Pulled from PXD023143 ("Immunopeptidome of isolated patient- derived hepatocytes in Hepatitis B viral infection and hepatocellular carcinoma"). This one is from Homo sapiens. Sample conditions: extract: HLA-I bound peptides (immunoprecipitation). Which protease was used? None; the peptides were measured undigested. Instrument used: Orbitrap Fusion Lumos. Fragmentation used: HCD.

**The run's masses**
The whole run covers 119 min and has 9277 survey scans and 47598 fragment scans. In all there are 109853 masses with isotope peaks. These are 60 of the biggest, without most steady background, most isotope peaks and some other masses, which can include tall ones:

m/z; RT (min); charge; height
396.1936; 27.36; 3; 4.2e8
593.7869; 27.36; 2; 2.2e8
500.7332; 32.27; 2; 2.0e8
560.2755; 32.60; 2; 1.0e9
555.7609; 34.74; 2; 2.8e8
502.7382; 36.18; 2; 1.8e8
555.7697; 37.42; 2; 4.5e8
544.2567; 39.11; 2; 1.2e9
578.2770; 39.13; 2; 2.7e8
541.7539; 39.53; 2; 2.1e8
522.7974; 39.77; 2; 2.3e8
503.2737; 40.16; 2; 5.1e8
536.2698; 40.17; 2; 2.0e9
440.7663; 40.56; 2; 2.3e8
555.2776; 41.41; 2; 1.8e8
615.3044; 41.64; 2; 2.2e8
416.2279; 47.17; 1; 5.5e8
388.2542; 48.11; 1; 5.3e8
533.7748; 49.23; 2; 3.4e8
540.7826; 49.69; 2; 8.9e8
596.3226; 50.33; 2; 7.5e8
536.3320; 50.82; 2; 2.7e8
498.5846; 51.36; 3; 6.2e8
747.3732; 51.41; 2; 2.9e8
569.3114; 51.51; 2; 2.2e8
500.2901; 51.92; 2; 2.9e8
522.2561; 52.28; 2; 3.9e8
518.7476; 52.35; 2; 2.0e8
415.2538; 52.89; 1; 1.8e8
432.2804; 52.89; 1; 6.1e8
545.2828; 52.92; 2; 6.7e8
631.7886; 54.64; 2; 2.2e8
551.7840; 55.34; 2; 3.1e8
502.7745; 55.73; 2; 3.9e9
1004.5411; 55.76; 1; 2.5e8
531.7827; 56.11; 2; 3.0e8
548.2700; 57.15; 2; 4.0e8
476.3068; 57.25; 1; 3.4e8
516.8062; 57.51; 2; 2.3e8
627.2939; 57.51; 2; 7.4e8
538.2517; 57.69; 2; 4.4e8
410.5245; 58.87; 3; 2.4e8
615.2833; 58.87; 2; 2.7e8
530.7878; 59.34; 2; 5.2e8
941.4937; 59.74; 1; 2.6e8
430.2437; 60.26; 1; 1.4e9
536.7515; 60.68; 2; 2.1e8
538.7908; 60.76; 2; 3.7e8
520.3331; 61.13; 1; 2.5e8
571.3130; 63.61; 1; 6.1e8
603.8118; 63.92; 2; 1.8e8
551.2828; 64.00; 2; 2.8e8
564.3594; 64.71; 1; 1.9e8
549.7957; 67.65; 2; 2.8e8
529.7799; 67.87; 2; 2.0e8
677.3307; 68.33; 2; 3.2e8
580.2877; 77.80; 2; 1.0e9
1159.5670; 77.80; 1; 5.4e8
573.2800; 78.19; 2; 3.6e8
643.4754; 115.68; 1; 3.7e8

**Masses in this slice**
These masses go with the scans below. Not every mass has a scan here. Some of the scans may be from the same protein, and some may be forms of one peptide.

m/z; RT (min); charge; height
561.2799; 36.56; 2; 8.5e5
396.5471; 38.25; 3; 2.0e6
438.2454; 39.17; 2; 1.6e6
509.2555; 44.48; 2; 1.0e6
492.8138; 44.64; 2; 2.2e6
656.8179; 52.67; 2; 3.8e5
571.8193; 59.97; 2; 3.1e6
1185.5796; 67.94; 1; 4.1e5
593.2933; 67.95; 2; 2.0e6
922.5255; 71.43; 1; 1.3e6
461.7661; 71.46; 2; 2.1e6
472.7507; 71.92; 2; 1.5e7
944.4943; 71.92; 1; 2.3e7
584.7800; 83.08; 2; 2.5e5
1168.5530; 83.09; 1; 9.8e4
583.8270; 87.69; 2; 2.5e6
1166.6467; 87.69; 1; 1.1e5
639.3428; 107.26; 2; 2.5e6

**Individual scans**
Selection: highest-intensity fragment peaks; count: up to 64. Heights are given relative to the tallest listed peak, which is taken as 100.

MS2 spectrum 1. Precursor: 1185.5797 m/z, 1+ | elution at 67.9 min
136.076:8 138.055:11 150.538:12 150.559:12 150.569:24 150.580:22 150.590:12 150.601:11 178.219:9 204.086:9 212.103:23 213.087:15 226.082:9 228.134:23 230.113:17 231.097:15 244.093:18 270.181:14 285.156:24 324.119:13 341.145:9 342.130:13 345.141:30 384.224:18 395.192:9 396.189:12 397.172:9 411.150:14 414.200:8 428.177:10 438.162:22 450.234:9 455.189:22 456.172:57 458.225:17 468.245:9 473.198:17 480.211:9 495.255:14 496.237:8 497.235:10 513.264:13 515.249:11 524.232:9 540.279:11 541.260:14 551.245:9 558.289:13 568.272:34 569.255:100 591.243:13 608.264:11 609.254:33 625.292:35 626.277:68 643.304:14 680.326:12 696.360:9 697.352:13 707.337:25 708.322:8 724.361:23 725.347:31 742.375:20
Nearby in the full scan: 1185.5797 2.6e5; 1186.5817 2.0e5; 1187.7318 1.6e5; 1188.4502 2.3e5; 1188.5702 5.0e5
Fragment annotation: {"569.255": "b5-NH3", "626.277": "b6-NH3", "625.292": "b6-H2O", "568.272": "b5-H2O", "725.347": "b7-NH3", "345.141": "y2", "285.156": "int(NLG)", "724.361": "b7-H2O", "742.375": "b7", "384.224": "int(NLGV)", "473.198": "b4", "230.113": "b2", "458.225": "int(TENL)", "270.181": "int(LGV)", "643.304": "b6", "136.076": "Imm-Y", "414.200": "int(ENLG)"}
Top hit: QTENLGVVYY
Probability: 99%
Also possible: none
Source protein: DnaJ homolog subfamily B member 14 (DNAJB14, Q8TBM8)

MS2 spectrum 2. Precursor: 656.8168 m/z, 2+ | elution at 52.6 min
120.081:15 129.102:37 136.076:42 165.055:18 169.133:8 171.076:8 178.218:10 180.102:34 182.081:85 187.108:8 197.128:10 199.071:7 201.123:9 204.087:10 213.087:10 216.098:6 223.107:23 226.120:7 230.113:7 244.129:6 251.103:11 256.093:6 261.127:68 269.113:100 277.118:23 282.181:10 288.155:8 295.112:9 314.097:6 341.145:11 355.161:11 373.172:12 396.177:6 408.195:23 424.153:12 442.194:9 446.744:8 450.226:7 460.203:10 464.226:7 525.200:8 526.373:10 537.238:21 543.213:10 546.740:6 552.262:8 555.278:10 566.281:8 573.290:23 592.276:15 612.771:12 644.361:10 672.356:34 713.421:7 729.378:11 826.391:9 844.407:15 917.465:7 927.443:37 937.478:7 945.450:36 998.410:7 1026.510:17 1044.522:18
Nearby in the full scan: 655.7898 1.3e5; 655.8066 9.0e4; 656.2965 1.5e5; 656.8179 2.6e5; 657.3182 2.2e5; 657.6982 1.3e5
Fragment annotation: {"269.113": "y2", "182.081": "y1", "136.076": "Imm-Y", "927.443": "b9-H2O", "945.450": "b9", "672.356": "b6", "573.290": "b5", "1044.522": "b10", "1026.510": "b10-H2O", "844.407": "b8", "373.172": "int(VGDT)", "729.378": "b7", "251.103": "y2-H2O", "644.361": "a6", "460.203": "b4", "555.278": "b5-H2O", "201.123": "int(TV)", "442.194": "b4-H2O", "826.391": "b8-H2O", "187.108": "int(VS)", "566.281": "b11^2+", "288.155": "int(TVS)", "464.226": "b9-H2O^2+", "314.097": "b3-H2O"}
Top hit: DSEKLVGDTVSY
Probability: 99%
Also possible: none
Source protein: Sodium-dependent phosphate transporter 2 (SLC20A2, Q08357)

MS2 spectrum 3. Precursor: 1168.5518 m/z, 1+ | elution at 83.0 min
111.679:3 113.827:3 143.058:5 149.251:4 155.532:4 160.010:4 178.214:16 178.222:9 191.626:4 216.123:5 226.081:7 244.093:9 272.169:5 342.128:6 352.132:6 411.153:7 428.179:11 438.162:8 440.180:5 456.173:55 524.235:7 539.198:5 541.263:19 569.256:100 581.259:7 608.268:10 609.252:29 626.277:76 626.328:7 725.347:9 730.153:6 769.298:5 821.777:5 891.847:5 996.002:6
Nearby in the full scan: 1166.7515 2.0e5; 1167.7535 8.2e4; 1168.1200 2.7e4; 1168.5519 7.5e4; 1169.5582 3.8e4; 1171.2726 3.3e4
Compared with scan 1, the neutral mass is about 17.03 Da lighter. Moved by the same mass: that scan's b4 to 456.173, b6 to 626.277, b7 to 725.347.
Fragment annotation: {"569.256": "b5", "626.277": "b6", "456.173": "b4", "609.252": "b6-NH3", "541.263": "a5", "428.179": "a4", "608.268": "b6-H2O", "244.093": "int(EN)", "725.347": "b7", "226.081": "int(EN-H2O)", "342.128": "b3"}
Top hit: (-17.03)-QTENLGVVYY
Probability: 99%
Also possible: none
Source protein: DnaJ homolog subfamily B member 14 (DNAJB14, Q8TBM8)

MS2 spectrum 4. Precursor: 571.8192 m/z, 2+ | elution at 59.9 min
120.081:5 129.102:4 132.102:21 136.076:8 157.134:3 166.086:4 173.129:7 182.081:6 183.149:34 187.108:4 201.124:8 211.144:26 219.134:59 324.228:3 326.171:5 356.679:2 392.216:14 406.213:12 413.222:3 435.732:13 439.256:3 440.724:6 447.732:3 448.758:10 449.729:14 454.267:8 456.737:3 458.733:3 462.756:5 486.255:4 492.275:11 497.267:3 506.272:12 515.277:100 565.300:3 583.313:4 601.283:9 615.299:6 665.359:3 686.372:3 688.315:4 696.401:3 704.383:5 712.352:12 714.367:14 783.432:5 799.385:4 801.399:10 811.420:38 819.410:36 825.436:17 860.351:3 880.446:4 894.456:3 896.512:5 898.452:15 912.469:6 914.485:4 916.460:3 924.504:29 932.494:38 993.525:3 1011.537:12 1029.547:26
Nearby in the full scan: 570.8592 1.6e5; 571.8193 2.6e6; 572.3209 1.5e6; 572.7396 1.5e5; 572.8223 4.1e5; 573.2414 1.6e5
Fragment annotation: {"515.277": "y9^2+", "219.134": "y2", "932.494": "y8", "819.410": "y7", "183.149": "a2", "924.504": "b8", "1029.547": "y9", "211.144": "b2", "132.102": "y1", "825.436": "b7", "506.272": "b9^2+", "712.352": "int(PIDKEE)", "1011.537": "b9", "801.399": "y7-H2O", "201.124": "y2-H2O", "454.267": "int(PIDK)", "326.171": "int(PID)", "704.383": "y6", "896.512": "a8", "462.756": "b8^2+", "486.255": "int(IDKE)", "583.313": "int(PIDKE)", "187.108": "int(VS)", "914.485": "y8-H2O", "686.372": "y6-H2O", "439.256": "b4", "993.525": "b9-H2O", "497.267": "b9-H2O^2+", "324.228": "b3", "413.222": "b7^2+"}
Top hit: LPIDKEEVSL
Probability: 99%
Also possible: none
Source protein: Structural maintenance of chromosomes protein 3 (SMC3, Q9UQE7)

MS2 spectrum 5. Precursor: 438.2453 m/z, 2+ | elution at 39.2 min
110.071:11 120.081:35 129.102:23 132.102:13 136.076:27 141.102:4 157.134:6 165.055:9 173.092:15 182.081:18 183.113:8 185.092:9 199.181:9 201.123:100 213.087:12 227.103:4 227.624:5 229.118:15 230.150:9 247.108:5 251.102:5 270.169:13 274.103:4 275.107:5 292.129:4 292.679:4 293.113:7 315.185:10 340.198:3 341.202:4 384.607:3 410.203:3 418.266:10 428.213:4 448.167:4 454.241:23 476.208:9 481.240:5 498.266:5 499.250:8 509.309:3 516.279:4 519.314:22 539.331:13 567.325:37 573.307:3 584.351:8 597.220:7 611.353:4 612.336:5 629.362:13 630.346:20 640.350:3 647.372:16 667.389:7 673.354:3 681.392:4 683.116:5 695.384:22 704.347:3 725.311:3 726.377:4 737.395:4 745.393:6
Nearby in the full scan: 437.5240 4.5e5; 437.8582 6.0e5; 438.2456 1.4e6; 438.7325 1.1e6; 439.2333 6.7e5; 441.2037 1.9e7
Fragment annotation: {"201.123": "a2", "519.314": "y5", "630.346": "y6-NH3", "647.372": "y6", "229.118": "b2", "629.362": "y6-H2O", "132.102": "y1", "418.266": "y4", "315.185": "y6-H2O^2+", "726.377": "b7-H2O"}
Top hit: VEQTAKSL
Probability: 65%
Also possible: DLQTKSAL - 25%
Another sequence also explains some of the peaks.

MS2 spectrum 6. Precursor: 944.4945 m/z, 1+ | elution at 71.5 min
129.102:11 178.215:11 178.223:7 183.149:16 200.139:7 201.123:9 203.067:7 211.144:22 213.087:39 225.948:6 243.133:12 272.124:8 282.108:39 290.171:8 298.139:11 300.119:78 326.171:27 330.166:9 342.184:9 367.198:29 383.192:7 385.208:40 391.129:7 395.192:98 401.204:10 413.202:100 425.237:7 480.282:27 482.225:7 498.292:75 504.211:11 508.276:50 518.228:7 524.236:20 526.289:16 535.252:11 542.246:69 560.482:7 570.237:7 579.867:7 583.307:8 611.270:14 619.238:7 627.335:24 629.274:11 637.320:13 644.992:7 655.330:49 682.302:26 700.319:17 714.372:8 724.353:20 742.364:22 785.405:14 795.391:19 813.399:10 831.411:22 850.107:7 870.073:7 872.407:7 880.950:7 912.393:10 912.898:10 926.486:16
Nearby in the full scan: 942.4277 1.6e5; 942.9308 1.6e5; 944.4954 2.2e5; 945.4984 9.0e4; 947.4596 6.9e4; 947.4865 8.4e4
Fragment annotation: {"413.202": "b4", "395.192": "b4-H2O", "300.119": "int(PDS)", "498.292": "a5", "542.246": "int(PDSIE)", "508.276": "b5-H2O", "655.330": "b6", "385.208": "a4", "282.108": "int(PDS-H2O)", "326.171": "b3", "627.335": "a6", "211.144": "b2", "831.411": "y8", "742.364": "b7", "724.353": "b7-H2O", "795.391": "b8-H2O", "526.289": "b5", "183.149": "a2", "926.486": "parent-H2O", "785.405": "a8", "637.320": "b6-H2O", "629.274": "int(PDSIES)", "813.399": "b8", "401.204": "y4-H2O", "330.166": "int(SIE)", "714.372": "a7", "290.171": "y3"}
Top hit: LPDSIESAL
Probability: 99%
Also possible: none
Source protein: E3 ubiquitin-protein ligase HECTD1 (HECTD1, Q9ULT8)

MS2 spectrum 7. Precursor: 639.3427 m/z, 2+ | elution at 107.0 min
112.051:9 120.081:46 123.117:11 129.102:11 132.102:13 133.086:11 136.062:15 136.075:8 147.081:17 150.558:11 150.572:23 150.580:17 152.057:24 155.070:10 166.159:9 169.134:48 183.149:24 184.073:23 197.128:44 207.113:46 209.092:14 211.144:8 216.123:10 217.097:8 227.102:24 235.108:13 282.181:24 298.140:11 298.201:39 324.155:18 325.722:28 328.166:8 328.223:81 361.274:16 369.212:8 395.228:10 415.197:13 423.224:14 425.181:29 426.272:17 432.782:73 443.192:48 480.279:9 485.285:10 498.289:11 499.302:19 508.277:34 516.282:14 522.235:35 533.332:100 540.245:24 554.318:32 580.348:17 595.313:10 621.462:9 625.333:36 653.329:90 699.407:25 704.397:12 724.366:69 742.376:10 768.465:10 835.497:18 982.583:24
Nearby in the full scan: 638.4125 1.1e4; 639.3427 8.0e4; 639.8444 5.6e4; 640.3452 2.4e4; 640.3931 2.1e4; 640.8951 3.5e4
Fragment annotation: {"653.329": "b6", "328.223": "y3", "724.366": "b7", "443.192": "b4", "120.081": "Imm-F", "625.333": "a6", "522.235": "b5-H2O", "508.277": "int(PLAPE)", "554.318": "y5", "425.181": "b4-H2O", "282.181": "int(PLA)", "540.245": "b5", "835.497": "y8", "324.155": "int(PEP)", "423.224": "int(PEPV)", "209.092": "b2", "132.102": "y1", "415.197": "a4", "298.140": "int(APE)", "328.166": "a3", "369.212": "int(SPLA)"}
Top hit: (-17.03)-QPFSPLAPEPVL
Probability: 99%
Also possible: none
Source protein: Bombesin receptor-activated protein C6orf89 (C6orf89, Q6UWU4)

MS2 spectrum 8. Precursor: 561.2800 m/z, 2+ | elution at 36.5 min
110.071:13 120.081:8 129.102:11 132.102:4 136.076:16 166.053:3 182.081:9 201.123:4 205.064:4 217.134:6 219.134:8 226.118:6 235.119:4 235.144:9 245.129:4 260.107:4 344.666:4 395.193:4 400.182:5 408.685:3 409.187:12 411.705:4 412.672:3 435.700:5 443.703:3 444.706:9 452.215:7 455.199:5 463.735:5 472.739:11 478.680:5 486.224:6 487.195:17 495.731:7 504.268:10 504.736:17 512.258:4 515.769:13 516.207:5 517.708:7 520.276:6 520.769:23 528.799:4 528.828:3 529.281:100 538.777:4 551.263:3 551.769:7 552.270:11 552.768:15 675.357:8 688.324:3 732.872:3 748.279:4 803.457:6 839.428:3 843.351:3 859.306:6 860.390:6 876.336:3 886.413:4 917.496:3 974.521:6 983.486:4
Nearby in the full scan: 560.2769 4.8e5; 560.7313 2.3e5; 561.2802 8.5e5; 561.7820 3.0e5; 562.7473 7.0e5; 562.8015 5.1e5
Fragment annotation: {"529.281": "parent-CH4SO^2+", "552.768": "parent-NH3^2+", "552.270": "parent-H2O^2+", "219.134": "y2", "675.357": "y5", "495.731": "b8^2+", "452.215": "b7^2+", "803.457": "y6", "974.521": "y8", "205.064": "b2", "201.123": "y2-H2O", "132.102": "y1", "395.193": "b6^2+", "839.428": "b7-CH4SO", "917.496": "y7", "443.703": "b7-NH3^2+"}
Top hit: M(+15.99)GNKRWNSL
Probability: 99%
Also possible: none
Source protein: Iron-responsive element-binding protein 2 (IREB2, P48200)

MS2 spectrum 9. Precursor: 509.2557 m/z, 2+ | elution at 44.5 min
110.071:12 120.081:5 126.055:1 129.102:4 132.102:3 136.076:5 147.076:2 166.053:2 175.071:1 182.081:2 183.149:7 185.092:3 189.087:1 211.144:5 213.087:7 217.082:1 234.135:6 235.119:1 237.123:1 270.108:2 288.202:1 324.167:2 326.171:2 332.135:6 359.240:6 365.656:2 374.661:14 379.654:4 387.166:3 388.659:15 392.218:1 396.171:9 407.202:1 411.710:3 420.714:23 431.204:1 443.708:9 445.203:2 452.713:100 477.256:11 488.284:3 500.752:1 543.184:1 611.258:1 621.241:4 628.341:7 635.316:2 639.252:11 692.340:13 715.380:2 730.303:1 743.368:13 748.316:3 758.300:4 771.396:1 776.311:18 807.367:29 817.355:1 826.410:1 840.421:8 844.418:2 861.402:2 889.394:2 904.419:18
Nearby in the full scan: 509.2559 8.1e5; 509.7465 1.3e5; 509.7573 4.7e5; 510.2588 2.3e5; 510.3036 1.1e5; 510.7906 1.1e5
Fragment annotation: {"452.713": "y8^2+", "807.367": "y7", "420.714": "y8-CH4SO^2+", "904.419": "y8", "692.340": "y6", "743.368": "y7-CH4SO", "477.256": "parent-CH4SO^2+", "443.708": "b8^2+", "840.421": "y8-CH4SO", "628.341": "y6-CH4SO", "183.149": "a2", "213.087": "int(PD)", "359.240": "y3", "211.144": "b2", "488.284": "y4", "185.092": "int(PD-CO)", "132.102": "y1", "635.316": "y5", "326.171": "b3", "270.108": "int(PDG)", "288.202": "y2", "730.303": "b7"}
Top hit: LPDGM(+15.99)EARL
Probability: 99%
Also possible: none
Source protein: Sarcolemmal membrane-associated protein (SLMAP, Q14BN4)

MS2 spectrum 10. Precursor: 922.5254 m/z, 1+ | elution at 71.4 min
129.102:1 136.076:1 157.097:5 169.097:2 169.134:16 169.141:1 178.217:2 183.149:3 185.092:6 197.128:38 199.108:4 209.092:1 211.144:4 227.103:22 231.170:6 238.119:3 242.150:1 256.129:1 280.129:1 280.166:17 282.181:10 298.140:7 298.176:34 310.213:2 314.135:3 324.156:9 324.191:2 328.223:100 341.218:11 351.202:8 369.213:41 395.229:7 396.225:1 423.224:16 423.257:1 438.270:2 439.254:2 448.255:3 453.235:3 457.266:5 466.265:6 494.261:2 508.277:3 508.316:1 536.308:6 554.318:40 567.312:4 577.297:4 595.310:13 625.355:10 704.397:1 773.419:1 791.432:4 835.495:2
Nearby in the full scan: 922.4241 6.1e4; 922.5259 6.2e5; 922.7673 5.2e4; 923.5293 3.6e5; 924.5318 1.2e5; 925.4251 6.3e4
Compared with scan 7, the neutral mass is about 355.15 Da lighter. The peaks in common include scan 7's y3, y5 and y8. Moved by the same mass: scan 7's b5 to 185.092 (b2 here), b6 to 298.176 (b3 here), b7 to 369.213 (b4 here).
Fragment annotation: {"328.223": "y3", "369.213": "b4", "554.318": "y5", "197.128": "int(PV)", "298.176": "b3", "227.103": "int(PE)", "169.134": "int(PV-CO)", "423.224": "int(PEPV)", "595.310": "b6", "341.218": "a4", "625.355": "y6", "282.181": "int(PLA)", "324.156": "int(PEP)", "351.202": "b4-H2O", "298.140": "int(APE)", "466.265": "b5", "231.170": "y2", "185.092": "b2", "536.308": "y5-H2O", "157.097": "a2", "457.266": "y4", "199.108": "int(PE-CO)", "567.312": "a6", "211.144": "int(PL)", "577.297": "b6-H2O", "791.432": "b8", "183.149": "int(PL-CO)", "448.255": "b5-H2O", "508.277": "int(PLAPE)", "310.213": "y3-H2O", "169.097": "int(AP)", "439.254": "y4-H2O", "438.270": "a5", "835.495": "y8", "773.419": "b8-H2O", "209.092": "int(PE-H2O)", "280.129": "int(APE-H2O)"}
Top hit: SPLAPEPVL
Probability: 99%
Also possible: none
Source protein: Bombesin receptor-activated protein C6orf89 (C6orf89, Q6UWU4)

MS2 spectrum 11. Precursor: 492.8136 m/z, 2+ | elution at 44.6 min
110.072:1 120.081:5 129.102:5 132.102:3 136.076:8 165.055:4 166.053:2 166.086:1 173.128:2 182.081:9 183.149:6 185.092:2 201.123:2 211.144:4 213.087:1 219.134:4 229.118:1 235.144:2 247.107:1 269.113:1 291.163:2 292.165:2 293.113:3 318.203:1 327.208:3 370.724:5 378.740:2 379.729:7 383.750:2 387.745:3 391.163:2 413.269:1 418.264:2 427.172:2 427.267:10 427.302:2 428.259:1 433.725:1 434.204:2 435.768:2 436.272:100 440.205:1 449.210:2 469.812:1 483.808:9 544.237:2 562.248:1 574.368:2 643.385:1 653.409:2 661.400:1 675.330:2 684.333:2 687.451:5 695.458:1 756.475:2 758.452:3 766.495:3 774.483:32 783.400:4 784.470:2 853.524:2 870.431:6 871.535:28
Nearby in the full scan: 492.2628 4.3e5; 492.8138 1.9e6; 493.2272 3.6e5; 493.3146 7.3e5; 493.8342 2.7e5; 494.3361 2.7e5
Fragment annotation: {"436.272": "y8^2+", "774.483": "y7", "871.535": "y8", "427.267": "b8^2+", "483.808": "parent-H2O^2+", "183.149": "a2", "687.451": "y6", "211.144": "b2", "219.134": "y2", "387.745": "y7^2+", "132.102": "y1", "766.495": "b7", "201.123": "y2-H2O", "574.368": "y5", "185.092": "int(PS)", "756.475": "y7-H2O", "383.750": "b7^2+", "418.264": "y4", "378.740": "y7-H2O^2+", "853.524": "b8", "653.409": "int(PSIRKA)", "695.458": "b6"}
Top hit: LPSIRKASL
Probability: 99%
Also possible: none
Source protein: E3 ubiquitin-protein ligase HECTD1 (HECTD1, Q9ULT8)

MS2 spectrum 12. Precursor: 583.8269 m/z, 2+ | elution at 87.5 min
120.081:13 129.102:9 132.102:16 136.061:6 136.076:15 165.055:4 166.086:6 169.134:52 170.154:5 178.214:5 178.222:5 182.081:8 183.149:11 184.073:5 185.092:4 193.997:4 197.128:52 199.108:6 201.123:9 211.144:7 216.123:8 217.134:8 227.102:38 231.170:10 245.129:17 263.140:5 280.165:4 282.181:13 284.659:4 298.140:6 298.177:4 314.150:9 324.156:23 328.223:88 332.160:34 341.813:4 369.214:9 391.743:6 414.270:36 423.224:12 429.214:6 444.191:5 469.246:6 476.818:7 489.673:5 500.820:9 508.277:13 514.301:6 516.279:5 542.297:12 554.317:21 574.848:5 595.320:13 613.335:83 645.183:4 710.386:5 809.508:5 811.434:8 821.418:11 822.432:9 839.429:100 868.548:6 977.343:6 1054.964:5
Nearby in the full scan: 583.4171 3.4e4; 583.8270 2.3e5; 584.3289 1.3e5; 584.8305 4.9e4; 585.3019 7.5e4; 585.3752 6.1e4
Relative to scan 10, this peptide measures about 244.12 Da heavier. The peaks in common include scan 10's y2, y3 and y5. Moved by the same mass: scan 10's b2 to 429.214 (b4 here), b3 to 542.297 (b5 here), b4 to 613.335 (b6 here), b5 to 710.386 (b7 here), b6 to 839.429 (b8 here).
Fragment annotation: {"839.429": "b8", "328.223": "y3", "613.335": "b6", "169.134": "int(PV-CO)", "197.128": "int(PV)", "227.102": "int(PE)", "332.160": "b3", "324.156": "int(PEP)", "554.317": "y5", "245.129": "b2", "132.102": "y1", "282.181": "int(PLA)", "595.320": "b6-H2O", "120.081": "Imm-F", "508.277": "int(PLAPE)", "423.224": "int(PEPV)", "542.297": "b5", "821.418": "b8-H2O", "183.149": "int(PL-CO)", "231.170": "y2", "314.150": "b3-H2O", "369.214": "int(SPLA)", "217.134": "a2", "811.434": "a8", "211.144": "int(PL)", "298.140": "int(APE)", "514.301": "a5", "199.108": "int(PE-CO)", "429.214": "b4", "710.386": "b7", "185.092": "int(SP)", "298.177": "int(SPL)", "280.165": "int(SPL-H2O)"}
Top hit: PFSPLAPEPVL
Probability: 99%
Also possible: none
Source protein: Bombesin receptor-activated protein C6orf89 (C6orf89, Q6UWU4)

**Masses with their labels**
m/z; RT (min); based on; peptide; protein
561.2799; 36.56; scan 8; M(+15.99)GNKRWNSL; IREB2
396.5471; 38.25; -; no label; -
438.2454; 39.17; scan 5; VEQTAKSL (uncertain); -
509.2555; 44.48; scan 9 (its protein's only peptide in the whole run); LPDGM(+15.99)EARL; SLMAP (rests on one peptide)
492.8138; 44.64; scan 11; LPSIRKASL; HECTD1
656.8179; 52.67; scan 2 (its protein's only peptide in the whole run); DSEKLVGDTVSY; SLC20A2 (rests on one peptide)
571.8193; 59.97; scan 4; LPIDKEEVSL; SMC3
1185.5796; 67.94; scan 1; QTENLGVVYY; DNAJB14
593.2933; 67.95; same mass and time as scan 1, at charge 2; QTENLGVVYY; DNAJB14
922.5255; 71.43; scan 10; SPLAPEPVL; C6orf89
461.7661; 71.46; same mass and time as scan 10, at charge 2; SPLAPEPVL; C6orf89
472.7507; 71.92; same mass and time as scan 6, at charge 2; LPDSIESAL; HECTD1
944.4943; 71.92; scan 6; LPDSIESAL; HECTD1
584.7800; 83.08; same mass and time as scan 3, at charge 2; (-17.03)-QTENLGVVYY; DNAJB14
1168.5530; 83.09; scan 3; (-17.03)-QTENLGVVYY; DNAJB14
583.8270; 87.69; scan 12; PFSPLAPEPVL; C6orf89
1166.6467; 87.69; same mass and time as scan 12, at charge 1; PFSPLAPEPVL; C6orf89
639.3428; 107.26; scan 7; (-17.03)-QPFSPLAPEPVL; C6orf89

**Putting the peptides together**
- Scans 6 and 11: 2 peptides of E3 ubiquitin-protein ligase HECTD1 (HECTD1, Q9ULT8). These scans cover residues 302-310 and 537-545 of its 2610 residues.
- Scans 7, 10 and 12: 3 peptides of Bombesin receptor-activated protein C6orf89 (C6orf89, Q6UWU4). These scans cover residues 80-91 of its 347 residues.